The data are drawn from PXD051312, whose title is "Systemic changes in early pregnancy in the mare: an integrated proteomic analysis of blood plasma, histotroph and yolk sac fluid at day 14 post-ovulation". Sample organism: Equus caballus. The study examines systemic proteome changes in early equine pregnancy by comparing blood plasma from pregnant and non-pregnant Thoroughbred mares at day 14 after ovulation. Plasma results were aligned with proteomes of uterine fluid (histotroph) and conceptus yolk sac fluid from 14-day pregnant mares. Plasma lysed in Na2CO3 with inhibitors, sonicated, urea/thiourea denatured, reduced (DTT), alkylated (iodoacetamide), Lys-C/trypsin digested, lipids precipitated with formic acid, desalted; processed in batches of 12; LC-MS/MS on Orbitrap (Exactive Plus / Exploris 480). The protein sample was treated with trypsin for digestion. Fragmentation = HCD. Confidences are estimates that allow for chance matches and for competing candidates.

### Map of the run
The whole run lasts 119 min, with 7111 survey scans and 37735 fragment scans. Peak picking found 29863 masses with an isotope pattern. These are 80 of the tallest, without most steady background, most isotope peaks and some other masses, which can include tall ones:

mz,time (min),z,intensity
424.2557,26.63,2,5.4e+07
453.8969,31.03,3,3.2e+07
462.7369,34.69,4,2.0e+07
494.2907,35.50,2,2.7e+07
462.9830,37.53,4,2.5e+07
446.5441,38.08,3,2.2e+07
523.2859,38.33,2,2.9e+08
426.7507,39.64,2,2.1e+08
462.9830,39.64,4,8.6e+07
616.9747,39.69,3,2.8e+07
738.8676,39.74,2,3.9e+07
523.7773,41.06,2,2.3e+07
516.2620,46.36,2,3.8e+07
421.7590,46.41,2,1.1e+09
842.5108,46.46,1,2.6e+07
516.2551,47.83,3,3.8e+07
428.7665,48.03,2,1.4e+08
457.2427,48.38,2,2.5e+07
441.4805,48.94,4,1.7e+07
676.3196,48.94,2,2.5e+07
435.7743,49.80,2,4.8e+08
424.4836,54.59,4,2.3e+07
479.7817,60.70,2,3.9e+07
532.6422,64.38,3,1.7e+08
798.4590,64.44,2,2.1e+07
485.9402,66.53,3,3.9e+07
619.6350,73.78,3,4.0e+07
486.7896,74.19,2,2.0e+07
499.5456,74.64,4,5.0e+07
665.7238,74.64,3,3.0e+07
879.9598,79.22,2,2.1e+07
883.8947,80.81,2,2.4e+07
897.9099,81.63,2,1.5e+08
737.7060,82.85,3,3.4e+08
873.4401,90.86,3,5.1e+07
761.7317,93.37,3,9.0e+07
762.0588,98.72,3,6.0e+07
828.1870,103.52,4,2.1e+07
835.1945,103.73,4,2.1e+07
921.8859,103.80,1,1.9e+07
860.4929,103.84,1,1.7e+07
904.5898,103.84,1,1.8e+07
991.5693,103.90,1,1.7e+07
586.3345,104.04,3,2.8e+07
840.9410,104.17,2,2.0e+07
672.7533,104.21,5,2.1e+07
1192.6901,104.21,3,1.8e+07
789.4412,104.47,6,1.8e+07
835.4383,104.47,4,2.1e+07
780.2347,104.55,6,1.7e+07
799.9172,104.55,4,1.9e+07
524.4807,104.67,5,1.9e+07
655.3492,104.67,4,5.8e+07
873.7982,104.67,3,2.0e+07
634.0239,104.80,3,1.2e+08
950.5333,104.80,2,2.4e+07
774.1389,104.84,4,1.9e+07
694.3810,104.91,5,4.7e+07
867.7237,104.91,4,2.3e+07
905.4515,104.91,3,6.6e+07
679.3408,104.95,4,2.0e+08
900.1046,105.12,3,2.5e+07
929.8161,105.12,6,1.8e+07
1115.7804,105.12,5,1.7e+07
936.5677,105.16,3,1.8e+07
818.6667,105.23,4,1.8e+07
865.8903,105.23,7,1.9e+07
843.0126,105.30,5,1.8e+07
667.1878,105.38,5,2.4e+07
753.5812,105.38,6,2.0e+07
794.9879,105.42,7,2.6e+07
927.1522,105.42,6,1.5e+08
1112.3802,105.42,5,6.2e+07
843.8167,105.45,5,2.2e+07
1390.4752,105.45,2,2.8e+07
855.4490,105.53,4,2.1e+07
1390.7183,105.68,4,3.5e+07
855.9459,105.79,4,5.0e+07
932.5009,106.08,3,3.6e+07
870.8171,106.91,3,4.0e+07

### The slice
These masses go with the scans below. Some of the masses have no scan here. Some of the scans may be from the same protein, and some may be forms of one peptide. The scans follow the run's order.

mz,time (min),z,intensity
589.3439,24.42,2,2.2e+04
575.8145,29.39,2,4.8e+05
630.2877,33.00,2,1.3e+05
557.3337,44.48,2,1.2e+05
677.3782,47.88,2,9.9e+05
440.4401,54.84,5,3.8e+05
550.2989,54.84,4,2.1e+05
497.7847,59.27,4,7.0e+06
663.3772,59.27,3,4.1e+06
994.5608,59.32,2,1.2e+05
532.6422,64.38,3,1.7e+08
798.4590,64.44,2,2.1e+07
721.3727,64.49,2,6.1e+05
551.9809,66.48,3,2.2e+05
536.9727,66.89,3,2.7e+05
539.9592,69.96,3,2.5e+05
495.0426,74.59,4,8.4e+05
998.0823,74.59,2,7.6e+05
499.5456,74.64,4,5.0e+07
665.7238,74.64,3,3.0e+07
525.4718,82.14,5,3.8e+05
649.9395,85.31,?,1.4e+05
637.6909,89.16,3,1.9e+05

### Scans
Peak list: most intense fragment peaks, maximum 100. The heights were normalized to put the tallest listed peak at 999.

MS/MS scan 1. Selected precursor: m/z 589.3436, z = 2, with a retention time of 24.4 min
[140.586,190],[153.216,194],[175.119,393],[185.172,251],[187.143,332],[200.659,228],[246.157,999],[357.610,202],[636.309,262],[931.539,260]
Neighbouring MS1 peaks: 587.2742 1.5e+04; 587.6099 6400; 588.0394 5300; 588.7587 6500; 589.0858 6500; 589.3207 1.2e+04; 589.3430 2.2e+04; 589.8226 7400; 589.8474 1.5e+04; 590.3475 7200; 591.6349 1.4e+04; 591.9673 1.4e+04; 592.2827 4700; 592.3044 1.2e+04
Leading candidate: FVNVKRSTAR, fair, 75% / other, speculative, 25%
Assigned peaks: y1 = 175.119; y2 = 246.157; y8 = 931.539

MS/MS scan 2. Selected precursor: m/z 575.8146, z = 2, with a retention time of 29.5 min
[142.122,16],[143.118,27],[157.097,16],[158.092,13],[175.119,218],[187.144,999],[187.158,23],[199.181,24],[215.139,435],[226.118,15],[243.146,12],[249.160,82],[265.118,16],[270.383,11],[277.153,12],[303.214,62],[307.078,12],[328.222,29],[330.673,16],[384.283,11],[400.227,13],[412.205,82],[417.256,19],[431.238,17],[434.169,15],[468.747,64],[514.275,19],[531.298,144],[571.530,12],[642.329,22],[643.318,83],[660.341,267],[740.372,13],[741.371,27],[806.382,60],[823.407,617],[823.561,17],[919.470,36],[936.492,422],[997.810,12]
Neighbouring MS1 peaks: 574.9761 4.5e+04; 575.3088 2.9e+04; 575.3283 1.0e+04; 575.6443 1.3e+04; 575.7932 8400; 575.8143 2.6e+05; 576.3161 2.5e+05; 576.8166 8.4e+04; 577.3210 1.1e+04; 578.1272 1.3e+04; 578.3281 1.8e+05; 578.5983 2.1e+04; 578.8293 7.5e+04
Leading candidate: TLLEDRTFR, speculative, 35% / other, fair, 65%
Assigned peaks: y1-NH3 = 158.092; y1 = 175.119; a2 = 187.144; b2 = 215.139; b3 = 328.222; y6++ = 412.205; y7++ = 468.747; y6-NH3 = 806.382; y6 = 823.407; y7-NH3 = 919.470; y7 = 936.492

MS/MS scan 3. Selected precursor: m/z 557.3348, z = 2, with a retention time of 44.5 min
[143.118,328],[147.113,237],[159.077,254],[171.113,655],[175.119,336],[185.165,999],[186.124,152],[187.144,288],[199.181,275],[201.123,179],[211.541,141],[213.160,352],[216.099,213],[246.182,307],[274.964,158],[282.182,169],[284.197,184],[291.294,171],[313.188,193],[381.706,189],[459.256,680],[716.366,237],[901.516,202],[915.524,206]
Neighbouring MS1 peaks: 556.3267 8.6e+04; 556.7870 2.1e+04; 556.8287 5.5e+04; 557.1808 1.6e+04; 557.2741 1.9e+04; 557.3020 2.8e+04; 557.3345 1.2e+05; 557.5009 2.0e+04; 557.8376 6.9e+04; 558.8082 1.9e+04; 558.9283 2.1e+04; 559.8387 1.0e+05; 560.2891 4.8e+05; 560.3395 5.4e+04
Leading candidate: unknown

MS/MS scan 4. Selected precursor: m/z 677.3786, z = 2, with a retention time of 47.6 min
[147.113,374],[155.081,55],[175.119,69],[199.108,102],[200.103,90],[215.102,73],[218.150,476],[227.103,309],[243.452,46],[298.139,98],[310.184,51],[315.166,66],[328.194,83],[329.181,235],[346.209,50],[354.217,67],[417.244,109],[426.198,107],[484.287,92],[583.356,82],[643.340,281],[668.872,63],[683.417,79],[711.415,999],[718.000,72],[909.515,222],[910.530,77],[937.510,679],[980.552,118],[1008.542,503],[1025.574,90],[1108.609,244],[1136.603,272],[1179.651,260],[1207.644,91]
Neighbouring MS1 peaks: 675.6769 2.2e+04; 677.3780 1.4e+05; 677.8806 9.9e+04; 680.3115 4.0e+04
Leading candidate: (ac)-ATLRVQPEAQAK, firm, 99%
Assigned peaks: y1 = 147.113; internal PE-CO = 199.108; internal AQ = 200.103; b2 = 215.102; y2 = 218.150; internal PE = 227.103; internal PEA = 298.139; y3-NH3 = 329.181; y3 = 346.209; y4 = 417.244; internal QPEA = 426.198; b4 = 484.287; b5 = 583.356; y6 = 643.340; a6 = 683.417; b6 = 711.415; a8 = 909.515; b8 = 937.510; a9 = 980.552; b9 = 1008.542; a10 = 1108.609; b10 = 1136.603; a11 = 1179.651; b11 = 1207.644

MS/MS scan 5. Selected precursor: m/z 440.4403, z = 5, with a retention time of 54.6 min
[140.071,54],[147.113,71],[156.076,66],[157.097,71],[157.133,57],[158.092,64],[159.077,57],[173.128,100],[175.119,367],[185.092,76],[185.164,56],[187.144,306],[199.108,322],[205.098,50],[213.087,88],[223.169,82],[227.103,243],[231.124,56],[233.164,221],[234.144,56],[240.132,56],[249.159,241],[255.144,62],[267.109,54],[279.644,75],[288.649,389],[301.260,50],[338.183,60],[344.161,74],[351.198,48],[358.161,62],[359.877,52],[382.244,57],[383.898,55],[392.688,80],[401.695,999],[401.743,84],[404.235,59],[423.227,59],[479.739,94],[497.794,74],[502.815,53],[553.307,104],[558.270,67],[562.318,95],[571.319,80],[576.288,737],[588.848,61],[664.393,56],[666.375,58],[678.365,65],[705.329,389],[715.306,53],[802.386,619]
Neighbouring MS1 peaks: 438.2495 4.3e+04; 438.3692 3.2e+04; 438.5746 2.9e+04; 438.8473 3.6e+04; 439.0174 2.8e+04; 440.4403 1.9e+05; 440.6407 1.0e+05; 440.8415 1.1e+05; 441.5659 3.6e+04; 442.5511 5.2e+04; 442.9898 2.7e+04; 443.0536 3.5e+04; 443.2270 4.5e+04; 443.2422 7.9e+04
Leading candidate: ETKKHVLFGTVGVPEHTYR, good, 90%
Assigned peaks: internal VG = 157.097; y1-NH3 = 158.092; internal GT = 159.077; y1 = 175.119; internal PE-CO = 199.108; internal FG = 205.098; b2-H2O = 213.087; internal PE = 227.103; internal EH = 267.109; y4-H2O++ = 279.644; y4++ = 288.649; y2 = 338.183; y5-H2O++ = 344.161; y6-H2O++ = 392.688; y6++ = 401.695; y8++ = 479.739; y4-H2O = 558.270; b10-H2O++ = 562.318; b10++ = 571.319; y4 = 576.288; y5 = 705.329; y6 = 802.386

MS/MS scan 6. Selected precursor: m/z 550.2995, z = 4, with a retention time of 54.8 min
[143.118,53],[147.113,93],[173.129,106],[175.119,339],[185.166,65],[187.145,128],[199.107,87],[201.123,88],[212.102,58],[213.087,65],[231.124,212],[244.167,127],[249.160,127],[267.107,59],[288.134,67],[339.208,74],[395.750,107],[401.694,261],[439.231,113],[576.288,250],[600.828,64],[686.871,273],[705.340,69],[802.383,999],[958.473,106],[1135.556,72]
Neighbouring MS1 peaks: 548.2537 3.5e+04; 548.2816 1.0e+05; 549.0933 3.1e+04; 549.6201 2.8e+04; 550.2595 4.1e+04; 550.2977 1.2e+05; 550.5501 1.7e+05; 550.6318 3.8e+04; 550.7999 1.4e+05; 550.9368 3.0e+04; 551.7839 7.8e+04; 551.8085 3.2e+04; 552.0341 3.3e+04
Same neutral mass as scan 5, in a different charge state and at about the same time. Recurring here: scan 5's y1, y4, y5, y6 and y6++.
Leading candidate: ETKKHVLFGTVGVPEHTYR, good, 90%
Assigned peaks: internal TV-CO = 173.129; y1 = 175.119; internal TV = 201.123; b2-H2O = 213.087; internal EH = 267.107; y6++ = 401.694; y3 = 439.231; y4 = 576.288; y5 = 705.340; y6 = 802.383; y8 = 958.473

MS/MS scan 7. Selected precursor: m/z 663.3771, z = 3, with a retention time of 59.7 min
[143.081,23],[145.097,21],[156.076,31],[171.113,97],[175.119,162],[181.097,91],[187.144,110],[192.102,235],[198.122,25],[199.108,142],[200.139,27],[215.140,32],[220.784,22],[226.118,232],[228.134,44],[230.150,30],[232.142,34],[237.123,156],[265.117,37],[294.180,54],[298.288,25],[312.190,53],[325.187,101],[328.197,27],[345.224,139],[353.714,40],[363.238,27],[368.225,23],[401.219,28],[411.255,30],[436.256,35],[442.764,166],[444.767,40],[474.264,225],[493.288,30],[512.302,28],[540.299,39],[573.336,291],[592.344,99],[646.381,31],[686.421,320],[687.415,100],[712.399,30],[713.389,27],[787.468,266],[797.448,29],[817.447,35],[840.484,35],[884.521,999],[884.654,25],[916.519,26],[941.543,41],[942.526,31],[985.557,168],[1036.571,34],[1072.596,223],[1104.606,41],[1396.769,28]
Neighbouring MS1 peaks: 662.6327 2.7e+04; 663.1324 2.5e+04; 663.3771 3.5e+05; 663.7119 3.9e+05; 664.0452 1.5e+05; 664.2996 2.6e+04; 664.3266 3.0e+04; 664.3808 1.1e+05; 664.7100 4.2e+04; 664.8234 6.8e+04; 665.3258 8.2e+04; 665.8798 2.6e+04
Leading candidate: YTKKAPQVSTPTLVEIGR, firm, 99%
Assigned peaks: internal IG = 171.113; y1 = 175.119; internal TP-H2O = 181.097; internal TL-CO = 187.144; internal PQ-CO = 198.122; internal TP = 199.108; internal KA = 200.139; internal TL = 215.140; internal PQ = 226.118; internal QV = 228.134; internal TK = 230.150; y2 = 232.142; a2 = 237.123; b2 = 265.117; internal PTL-H2O = 294.180; internal PTL = 312.190; internal PQV = 325.187; y3-NH3 = 328.197; y3 = 345.224; y8++ = 442.764; y4 = 474.264; y9++ = 493.288; internal PTLVE = 540.299; y5 = 573.336; b5 = 592.344; y6 = 686.421; y7 = 787.468; b7 = 817.447; y8 = 884.521; b8 = 916.519; y9 = 985.557; y10 = 1072.596; b10 = 1104.606; y13 = 1396.769

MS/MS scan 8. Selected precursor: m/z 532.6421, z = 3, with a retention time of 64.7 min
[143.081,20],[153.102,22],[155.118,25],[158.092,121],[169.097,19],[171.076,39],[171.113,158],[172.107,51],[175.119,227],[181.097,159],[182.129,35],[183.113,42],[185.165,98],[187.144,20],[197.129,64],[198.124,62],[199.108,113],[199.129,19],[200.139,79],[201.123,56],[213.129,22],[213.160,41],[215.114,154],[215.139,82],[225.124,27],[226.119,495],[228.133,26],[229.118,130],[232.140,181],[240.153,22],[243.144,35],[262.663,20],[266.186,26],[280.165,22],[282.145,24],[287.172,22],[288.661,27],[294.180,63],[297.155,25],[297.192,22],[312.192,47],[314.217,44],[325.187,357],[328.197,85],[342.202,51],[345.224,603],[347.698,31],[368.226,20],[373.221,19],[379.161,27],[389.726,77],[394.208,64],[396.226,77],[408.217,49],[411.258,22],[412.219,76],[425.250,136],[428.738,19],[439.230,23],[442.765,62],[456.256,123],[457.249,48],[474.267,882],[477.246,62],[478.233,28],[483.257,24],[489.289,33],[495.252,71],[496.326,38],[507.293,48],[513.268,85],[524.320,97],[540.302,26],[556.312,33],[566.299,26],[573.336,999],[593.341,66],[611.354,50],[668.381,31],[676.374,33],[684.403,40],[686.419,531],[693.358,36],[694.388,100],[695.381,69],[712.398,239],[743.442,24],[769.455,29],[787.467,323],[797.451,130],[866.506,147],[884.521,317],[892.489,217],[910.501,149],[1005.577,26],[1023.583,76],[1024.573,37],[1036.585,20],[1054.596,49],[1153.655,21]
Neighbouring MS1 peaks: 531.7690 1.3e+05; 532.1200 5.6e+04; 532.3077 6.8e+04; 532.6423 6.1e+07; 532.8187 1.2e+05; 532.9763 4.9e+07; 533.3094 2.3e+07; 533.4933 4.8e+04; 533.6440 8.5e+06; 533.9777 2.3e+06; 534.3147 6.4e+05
Against scan 7, the neutral mass is about 392.21 Da lighter. Recurring here: scan 7's y2, y3, y4, y5, y6, y7, y8 and y8++. Moved by the same mass: scan 7's b5 to 200.139 (b2 here), b7 to 425.250 (b4 here), b8 to 524.320 (b5 here), b10 to 712.398 (b7 here).
Leading candidate: KAPQVSTPTLVEIGR, firm, 99%
Assigned peaks: y1-NH3 = 158.092; internal AP = 169.097; internal IG = 171.113; y1 = 175.119; internal TP-H2O = 181.097; b2-H2O = 182.129; b2-NH3 = 183.113; internal LV-CO = 185.165; internal TL-CO = 187.144; internal TL-H2O = 197.129; internal PQ-CO = 198.124; internal TP = 199.108; internal PQ-CO 13C = 199.129; b2 = 200.139; internal VE-CO = 201.123; b4++ = 213.129; internal LV = 213.160; y2-NH3 = 215.114; internal TL = 215.139; internal PQ = 226.119; internal QV = 228.133; internal VE = 229.118; y2 = 232.140; b5++ = 262.663; b3-NH3 = 280.165; y5++ = 287.172; internal PTL-H2O = 294.180; internal APQ = 297.155; b3 = 297.192; internal PTL = 312.192; internal PQV = 325.187; y3-NH3 = 328.197; internal LVE = 342.202; y3 = 345.224; b7-H2O++ = 347.698; b8-H2O++ = 396.226; internal PTLV = 411.258; internal PQVS = 412.219; b4 = 425.250; y8++ = 442.765; y4-H2O = 456.256; y4 = 474.267; a5 = 496.326; b5-NH3 = 507.293; internal PQVST = 513.268; b5 = 524.320; internal PTLVE = 540.302; y5-NH3 = 556.312; y5 = 573.336; b6-H2O = 593.341; b6 = 611.354; a7 = 684.403; y6 = 686.419; b7-H2O = 694.388; b7 = 712.398; y7-H2O = 769.455; y7 = 787.467; y8-H2O = 866.506; y8 = 884.521; b9-H2O = 892.489; b9 = 910.501; b10-H2O = 1005.577; b10 = 1023.583; y10-H2O = 1054.596; y11-H2O = 1153.655

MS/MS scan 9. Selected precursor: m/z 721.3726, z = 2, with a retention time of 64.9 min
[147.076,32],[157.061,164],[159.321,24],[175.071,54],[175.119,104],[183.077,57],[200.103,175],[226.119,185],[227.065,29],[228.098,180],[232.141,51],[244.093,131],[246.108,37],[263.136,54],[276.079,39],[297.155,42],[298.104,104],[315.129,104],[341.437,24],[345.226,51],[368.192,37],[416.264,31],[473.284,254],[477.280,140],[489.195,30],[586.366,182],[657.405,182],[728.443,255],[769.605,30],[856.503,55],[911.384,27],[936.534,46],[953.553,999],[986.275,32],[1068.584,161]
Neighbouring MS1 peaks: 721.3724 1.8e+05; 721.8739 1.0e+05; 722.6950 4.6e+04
Leading candidate: SSAQDPQAALGALGR, firm, 99%
Assigned peaks: a2 = 147.076; b2-H2O = 157.061; b2 = 175.071; y1 = 175.119; internal AQ = 200.103; internal PQ = 226.119; b3-H2O = 228.098; y2 = 232.141; internal QD = 244.093; b3 = 246.108; internal PQA = 297.155; internal AQD = 315.129; y3 = 345.226; internal PQAA = 368.192; y4 = 416.264; y5 = 473.284; y10++ = 477.280; b5 = 489.195; y6 = 586.366; y7 = 657.405; y8 = 728.443; y9 = 856.503; y10-NH3 = 936.534; y10 = 953.553; y11 = 1068.584

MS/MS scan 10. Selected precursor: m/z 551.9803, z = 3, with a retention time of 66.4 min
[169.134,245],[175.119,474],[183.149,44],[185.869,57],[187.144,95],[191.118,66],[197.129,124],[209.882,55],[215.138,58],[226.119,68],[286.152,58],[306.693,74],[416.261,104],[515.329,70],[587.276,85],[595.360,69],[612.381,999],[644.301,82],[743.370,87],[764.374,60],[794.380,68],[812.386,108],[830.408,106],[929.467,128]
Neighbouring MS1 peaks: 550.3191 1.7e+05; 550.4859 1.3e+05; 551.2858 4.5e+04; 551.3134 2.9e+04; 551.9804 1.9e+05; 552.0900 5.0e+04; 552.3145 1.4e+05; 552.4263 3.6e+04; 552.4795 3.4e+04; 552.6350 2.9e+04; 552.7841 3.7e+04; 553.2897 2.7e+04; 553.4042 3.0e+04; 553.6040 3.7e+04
Leading candidate: KGQSADGVSVIPVLQR, firm, 99%
Assigned peaks: internal PV-CO = 169.134; y1 = 175.119; internal PV = 197.129; y2-NH3 = 286.152; y5++ = 306.693; y3 = 416.261; y4 = 515.329; b6 = 587.276; y5-NH3 = 595.360; y5 = 612.381; b7 = 644.301; b8 = 743.370; b9-H2O = 812.386; b9 = 830.408; b10 = 929.467

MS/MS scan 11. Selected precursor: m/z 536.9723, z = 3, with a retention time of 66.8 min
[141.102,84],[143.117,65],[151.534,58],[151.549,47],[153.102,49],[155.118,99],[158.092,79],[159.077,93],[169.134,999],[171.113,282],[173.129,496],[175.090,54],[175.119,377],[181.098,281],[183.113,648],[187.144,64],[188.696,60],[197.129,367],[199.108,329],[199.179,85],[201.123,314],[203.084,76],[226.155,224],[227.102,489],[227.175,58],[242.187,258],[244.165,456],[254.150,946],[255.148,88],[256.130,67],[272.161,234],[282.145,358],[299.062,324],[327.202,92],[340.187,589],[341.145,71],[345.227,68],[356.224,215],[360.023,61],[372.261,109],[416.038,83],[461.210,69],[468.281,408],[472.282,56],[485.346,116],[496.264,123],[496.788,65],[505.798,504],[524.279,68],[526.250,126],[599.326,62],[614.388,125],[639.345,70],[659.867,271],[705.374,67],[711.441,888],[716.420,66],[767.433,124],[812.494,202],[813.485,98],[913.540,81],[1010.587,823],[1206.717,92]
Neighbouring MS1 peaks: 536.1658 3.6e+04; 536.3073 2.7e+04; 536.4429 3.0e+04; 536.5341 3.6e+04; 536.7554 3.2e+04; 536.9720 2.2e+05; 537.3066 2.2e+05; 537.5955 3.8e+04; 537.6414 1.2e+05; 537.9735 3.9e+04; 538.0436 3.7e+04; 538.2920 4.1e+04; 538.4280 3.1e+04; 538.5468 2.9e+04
Leading candidate: LSAMPVPTTPELKPK, firm, 99%
Assigned peaks: internal SA = 159.077; internal PV-CO = 169.134; internal PT-CO = 171.113; a2 = 173.129; internal AM-CO = 175.090; internal PT-H2O = 181.098; b2-H2O = 183.113; internal PV = 197.129; internal PT = 199.108; b2 = 201.123; internal AM = 203.084; y2-H2O = 226.155; internal PE = 227.102; internal LK = 242.187; y2 = 244.165; b3-H2O = 254.150; b3 = 272.161; internal PEL = 340.187; y6++ = 356.224; y3 = 372.261; internal PELK = 468.281; y4 = 485.346; y9-H2O++ = 496.788; y9++ = 505.798; internal PTTPE = 526.250; b6 = 599.326; y5 = 614.388; y6 = 711.441; y7 = 812.494; y8 = 913.540; y9 = 1010.587; y11 = 1206.717

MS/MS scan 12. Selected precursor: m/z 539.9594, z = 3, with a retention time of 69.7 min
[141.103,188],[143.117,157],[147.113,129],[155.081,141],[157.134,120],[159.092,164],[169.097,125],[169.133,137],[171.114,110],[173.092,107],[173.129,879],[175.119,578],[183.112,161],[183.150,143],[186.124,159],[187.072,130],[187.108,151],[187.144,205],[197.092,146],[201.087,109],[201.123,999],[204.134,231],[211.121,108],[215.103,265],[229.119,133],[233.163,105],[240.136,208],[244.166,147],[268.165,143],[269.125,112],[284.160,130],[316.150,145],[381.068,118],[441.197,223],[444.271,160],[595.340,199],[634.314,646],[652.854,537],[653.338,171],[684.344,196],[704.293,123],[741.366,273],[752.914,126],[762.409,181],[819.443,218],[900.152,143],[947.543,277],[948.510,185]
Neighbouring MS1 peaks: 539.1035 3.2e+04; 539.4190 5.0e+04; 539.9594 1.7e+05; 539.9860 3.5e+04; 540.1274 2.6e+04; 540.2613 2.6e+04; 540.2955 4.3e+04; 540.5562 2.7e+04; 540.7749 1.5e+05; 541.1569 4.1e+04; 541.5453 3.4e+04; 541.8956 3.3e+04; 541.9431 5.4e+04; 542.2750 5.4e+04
Leading candidate: (ac)-ATVDLEKLRMSGAGK, firm, 99%
Assigned peaks: y1 = 147.113; y2-H2O = 186.124; a2 = 187.108; b2-H2O = 197.092; y2 = 204.134; b2 = 215.103; internal TVD = 316.150; y11++ = 595.340; y12++ = 652.854; y14++ = 752.914; y8 = 819.443; y9 = 947.543

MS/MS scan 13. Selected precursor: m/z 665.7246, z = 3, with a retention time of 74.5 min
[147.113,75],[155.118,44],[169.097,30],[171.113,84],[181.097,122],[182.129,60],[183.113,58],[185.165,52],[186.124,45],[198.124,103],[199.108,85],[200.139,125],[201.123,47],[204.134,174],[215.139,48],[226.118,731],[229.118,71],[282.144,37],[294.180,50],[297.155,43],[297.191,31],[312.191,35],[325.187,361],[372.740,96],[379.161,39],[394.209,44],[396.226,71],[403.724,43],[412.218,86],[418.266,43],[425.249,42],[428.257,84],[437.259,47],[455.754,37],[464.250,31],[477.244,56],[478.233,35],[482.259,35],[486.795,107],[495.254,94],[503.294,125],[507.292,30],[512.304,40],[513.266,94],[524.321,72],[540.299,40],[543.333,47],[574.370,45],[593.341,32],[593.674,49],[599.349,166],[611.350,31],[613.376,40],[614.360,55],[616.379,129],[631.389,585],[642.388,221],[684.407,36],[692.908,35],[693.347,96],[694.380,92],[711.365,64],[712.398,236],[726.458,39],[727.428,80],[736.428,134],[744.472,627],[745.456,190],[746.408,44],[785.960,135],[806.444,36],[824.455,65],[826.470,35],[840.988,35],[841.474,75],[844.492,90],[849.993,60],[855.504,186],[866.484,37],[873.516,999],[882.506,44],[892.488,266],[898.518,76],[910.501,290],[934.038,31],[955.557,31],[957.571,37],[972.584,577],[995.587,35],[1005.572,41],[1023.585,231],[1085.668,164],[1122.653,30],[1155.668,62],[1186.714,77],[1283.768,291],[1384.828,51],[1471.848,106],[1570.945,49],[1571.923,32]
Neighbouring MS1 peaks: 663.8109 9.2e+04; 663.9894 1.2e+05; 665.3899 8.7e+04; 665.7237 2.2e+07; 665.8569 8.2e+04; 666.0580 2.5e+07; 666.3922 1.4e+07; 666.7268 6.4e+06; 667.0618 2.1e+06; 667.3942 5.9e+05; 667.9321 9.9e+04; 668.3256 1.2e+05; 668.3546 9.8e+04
Against scan 8, this peptide measures about 399.25 Da heavier. Recurring here: that scan's b2, b3, b4, b5, b6, b7, b9 and b10. Shifted by that mass: scan 8's y1 to 574.370 (y5 here), y2 to 631.389 (y6 here), y3 to 744.472 (y7 here), y4 to 873.516 (y8 here), y5 to 972.584 (y9 here).
Leading candidate: KAPQVSTPTLVEIGRTLGK, firm, 99%
Assigned peaks: y1 = 147.113; internal AP = 169.097; internal IG = 171.113; internal TP-H2O = 181.097; b2-H2O = 182.129; b2-NH3 = 183.113; y2-H2O = 186.124; internal PQ-CO = 198.124; internal TP = 199.108; b2 = 200.139; y4-NH3++ = 201.123; y2 = 204.134; internal TL = 215.139; internal PQ = 226.118; internal VE = 229.118; internal PTL-H2O = 294.180; internal APQ = 297.155; b3 = 297.191; internal PTL = 312.191; internal PQV = 325.187; y7++ = 372.740; b8-H2O++ = 396.226; internal PQVS = 412.218; y4 = 418.266; b4 = 425.249; y8-H2O++ = 428.257; y8++ = 437.259; b9++ = 455.754; y9++ = 486.795; b10-H2O++ = 503.294; b5-NH3 = 507.292; internal PQVST = 513.266; b5 = 524.321; internal PTLVE = 540.299; y10++ = 543.333; y5 = 574.370; b6-H2O = 593.341; y17+++ = 599.349; b6 = 611.350; y6-H2O = 613.376; y6-NH3 = 614.360; y6 = 631.389; y12++ = 642.388; a7 = 684.407; y13++ = 692.908; b7 = 712.398; y7-H2O = 726.458; y14-H2O++ = 727.428; y14++ = 736.428; y7 = 744.472; y15++ = 785.960; y16-H2O++ = 840.988; y16-NH3++ = 841.474; y16++ = 849.993; y8-H2O = 855.504; y8 = 873.516; a9 = 882.506; b9-H2O = 892.488; y17++ = 898.518; b9 = 910.501; y18++ = 934.038; y9-NH3 = 955.557; y9 = 972.584; a10 = 995.587; b10-H2O = 1005.572; b10 = 1023.585; y10 = 1085.668; b11 = 1122.653; y11 = 1186.714; y12 = 1283.768; y13 = 1384.828; y14 = 1471.848

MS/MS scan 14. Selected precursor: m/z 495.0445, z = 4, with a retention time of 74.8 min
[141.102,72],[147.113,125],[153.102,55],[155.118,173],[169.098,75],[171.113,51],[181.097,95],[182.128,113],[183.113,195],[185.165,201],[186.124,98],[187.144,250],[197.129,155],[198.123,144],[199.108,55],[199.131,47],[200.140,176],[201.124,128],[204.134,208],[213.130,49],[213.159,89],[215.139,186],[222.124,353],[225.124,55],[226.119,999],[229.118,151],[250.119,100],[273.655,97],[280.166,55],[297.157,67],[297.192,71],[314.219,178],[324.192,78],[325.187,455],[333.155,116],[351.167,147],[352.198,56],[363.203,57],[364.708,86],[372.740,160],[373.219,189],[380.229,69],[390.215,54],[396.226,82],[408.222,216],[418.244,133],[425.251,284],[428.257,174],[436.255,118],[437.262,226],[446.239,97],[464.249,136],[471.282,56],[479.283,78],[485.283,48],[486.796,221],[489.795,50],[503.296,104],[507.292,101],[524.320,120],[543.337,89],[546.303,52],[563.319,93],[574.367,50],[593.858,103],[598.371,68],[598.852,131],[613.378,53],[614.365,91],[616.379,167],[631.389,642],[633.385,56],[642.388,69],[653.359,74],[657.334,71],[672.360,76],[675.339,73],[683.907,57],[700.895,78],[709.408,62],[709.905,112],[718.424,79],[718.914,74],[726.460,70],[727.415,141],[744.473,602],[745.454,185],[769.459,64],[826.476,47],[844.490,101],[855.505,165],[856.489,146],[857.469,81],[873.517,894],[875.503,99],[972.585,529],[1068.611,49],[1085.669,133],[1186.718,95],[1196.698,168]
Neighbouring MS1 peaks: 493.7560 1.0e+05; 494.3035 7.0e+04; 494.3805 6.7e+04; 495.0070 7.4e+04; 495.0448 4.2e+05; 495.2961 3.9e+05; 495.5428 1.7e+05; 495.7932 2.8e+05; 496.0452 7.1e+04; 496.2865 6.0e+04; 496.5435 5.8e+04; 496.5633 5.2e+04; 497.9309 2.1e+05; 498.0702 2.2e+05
Relative to scan 13, the neutral mass is about 18.00 Da lighter. The peaks in common include that scan's y8, y8++, y9, y9++, y10, y10++, y11 and y12++. Shifted by that mass, divided by the ion's charge: scan 13's y13++ to 683.907.
Leading candidate: KAPQVST(-h2o)PTLVEIGRTLGK, good, 85% / other, speculative, 15%
Assigned peaks: internal AP-CO = 141.102; y1 = 147.113; internal T(-h2o)P-CO = 153.102; internal AP = 169.098; internal IG = 171.113; internal T(-h2o)P = 181.097; b2-H2O = 182.128; b2-NH3 = 183.113; internal LV-CO = 185.165; y2-H2O = 186.124; internal TL-CO = 187.144; internal TL-H2O = 197.129; internal PQ-CO = 198.123; internal PT = 199.108; b2 = 200.140; y4-NH3++ = 201.124; y2 = 204.134; b4++ = 213.130; internal LV = 213.159; internal TL = 215.139; internal PQ = 226.119; internal VE = 229.118; b3-NH3 = 280.166; internal APQ = 297.157; b3 = 297.192; internal PQV = 325.187; y7++ = 372.740; b8++ = 396.226; b4-NH3 = 408.222; b4 = 425.251; y8-H2O++ = 428.257; y8++ = 437.262; y14+++ = 485.283; y9++ = 486.796; b10++ = 503.296; b5-NH3 = 507.292; b5 = 524.320; y10++ = 543.337; y5 = 574.367; y11++ = 593.858; y6-H2O = 613.378; y6-NH3 = 614.365; y6 = 631.389; y12-H2O++ = 633.385; y12++ = 642.388; y13++ = 683.907; y14-H2O++ = 718.424; y14-NH3++ = 718.914; y7-H2O = 726.460; y7 = 744.473; y8-H2O = 855.505; y8-NH3 = 856.489; y8 = 873.517; y9 = 972.585; y10 = 1085.669; y11 = 1186.718

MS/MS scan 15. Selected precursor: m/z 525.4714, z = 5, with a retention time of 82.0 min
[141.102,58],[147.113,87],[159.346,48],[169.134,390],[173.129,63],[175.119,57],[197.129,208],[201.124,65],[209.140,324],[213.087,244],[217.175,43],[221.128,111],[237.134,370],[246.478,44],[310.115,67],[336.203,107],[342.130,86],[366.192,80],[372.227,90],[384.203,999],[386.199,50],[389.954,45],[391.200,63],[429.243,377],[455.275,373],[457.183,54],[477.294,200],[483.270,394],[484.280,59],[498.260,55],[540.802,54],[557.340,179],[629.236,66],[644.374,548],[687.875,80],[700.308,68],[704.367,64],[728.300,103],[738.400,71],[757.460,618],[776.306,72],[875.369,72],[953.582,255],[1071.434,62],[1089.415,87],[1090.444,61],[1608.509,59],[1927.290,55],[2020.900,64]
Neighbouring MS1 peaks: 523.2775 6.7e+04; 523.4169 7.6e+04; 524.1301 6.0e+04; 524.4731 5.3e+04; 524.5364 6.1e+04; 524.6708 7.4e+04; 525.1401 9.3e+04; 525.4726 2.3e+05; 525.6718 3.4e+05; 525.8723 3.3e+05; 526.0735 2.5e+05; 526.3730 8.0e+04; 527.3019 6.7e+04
Leading candidate: FVHVPDTFDGHFDGVPVISKGPQK, good, 90%
Assigned peaks: y1 = 147.113; internal VP-CO = 169.134; internal IS-CO = 173.129; internal VP = 197.129; internal IS = 201.124; internal VH-CO = 209.140; internal PD = 213.087; internal VH = 237.134; internal DGH = 310.115; internal VHV = 336.203; b3-H2O = 366.192; y3 = 372.227; b3 = 384.203; y4 = 429.243; a4 = 455.275; internal FDGH = 457.183; y9++ = 477.294; b4 = 483.270; y5 = 557.340; y6 = 644.374; y7 = 757.460; y9 = 953.582

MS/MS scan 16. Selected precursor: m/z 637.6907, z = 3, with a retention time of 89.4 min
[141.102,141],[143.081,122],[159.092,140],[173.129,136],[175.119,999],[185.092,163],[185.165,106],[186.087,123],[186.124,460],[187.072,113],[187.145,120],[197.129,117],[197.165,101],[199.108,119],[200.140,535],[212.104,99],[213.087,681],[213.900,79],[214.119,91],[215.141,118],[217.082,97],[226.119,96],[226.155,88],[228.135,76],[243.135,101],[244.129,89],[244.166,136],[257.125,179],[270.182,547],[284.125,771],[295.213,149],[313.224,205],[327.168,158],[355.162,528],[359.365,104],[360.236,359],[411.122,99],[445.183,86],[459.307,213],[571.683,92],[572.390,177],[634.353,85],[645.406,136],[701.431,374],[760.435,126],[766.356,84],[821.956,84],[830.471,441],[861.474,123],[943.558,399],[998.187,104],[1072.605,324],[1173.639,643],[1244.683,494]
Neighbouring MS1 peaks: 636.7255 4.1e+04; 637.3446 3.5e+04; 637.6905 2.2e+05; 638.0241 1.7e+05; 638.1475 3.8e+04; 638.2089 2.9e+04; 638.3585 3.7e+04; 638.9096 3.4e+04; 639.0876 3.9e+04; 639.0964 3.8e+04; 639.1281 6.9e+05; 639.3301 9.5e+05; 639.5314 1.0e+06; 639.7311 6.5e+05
Leading candidate: AKLPDAAATELEELVGKR, firm, 99%
Assigned peaks: internal AA = 143.081; y1 = 175.119; internal PD-CO = 185.092; internal GK = 186.124; internal DA = 187.072; b4-NH3++ = 197.129; b2 = 200.140; internal PD = 213.087; internal AAA = 214.119; internal EL-CO = 215.141; internal AAT-H2O = 226.119; internal EL = 243.135; internal AAT = 244.129; internal LVG = 270.182; internal PDA = 284.125; b3-H2O = 295.213; b3 = 313.224; internal PDAA = 355.162; y3 = 360.236; y4 = 459.307; y5 = 572.390; y6 = 701.431; y7 = 830.471; y8 = 943.558; y9 = 1072.605; y10 = 1173.639; y11 = 1244.683

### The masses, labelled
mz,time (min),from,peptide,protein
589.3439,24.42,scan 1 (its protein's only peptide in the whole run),FVNVKRSTAR (uncertain),"LINE-1 retrotransposable element ORF1 protein (A0A9L0SEY5), if the peptide is right (rests on one peptide)"
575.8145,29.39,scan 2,TLLEDRTFR (only a guess),-
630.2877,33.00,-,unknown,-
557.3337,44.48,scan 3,unknown,-
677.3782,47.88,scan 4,(ac)-ATLRVQPEAQAK,PSME1
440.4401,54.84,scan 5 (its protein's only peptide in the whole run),ETKKHVLFGTVGVPEHTYR,THY1 (rests on one peptide)
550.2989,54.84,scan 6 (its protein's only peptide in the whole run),ETKKHVLFGTVGVPEHTYR,THY1 (rests on one peptide)
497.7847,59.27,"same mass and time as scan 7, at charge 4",YTKKAPQVSTPTLVEIGR,ALB
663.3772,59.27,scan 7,YTKKAPQVSTPTLVEIGR,ALB
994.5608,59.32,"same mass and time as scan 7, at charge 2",YTKKAPQVSTPTLVEIGR,ALB
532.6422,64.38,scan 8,KAPQVSTPTLVEIGR,ALB
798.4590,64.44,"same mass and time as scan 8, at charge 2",KAPQVSTPTLVEIGR,ALB
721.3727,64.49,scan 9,SSAQDPQAALGALGR,VARS1
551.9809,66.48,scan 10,KGQSADGVSVIPVLQR,NUDT5
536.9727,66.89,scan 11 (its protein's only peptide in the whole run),LSAMPVPTTPELKPK,High mobility group nucleosome binding domain 5 (A0A3Q2I1J3) (rests on one peptide)
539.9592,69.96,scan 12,(ac)-ATVDLEKLRMSGAGK,PFKL
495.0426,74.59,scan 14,KAPQVST(-h2o)PTLVEIGRTLGK,ALB
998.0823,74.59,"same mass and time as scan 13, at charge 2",KAPQVSTPTLVEIGRTLGK,ALB
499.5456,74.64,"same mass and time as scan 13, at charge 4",KAPQVSTPTLVEIGRTLGK,ALB
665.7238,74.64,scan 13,KAPQVSTPTLVEIGRTLGK,ALB
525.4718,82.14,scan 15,FVHVPDTFDGHFDGVPVISKGPQK,ITIH2
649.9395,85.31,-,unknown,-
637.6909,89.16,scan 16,AKLPDAAATELEELVGKR,Vitamin D-binding protein (F6T0P6)

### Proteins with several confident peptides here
- Scans 7, 8, 13 and 14: 3 peptides of Albumin (ALB, P35747). These scans cover residues 434-455 of its 607 residues.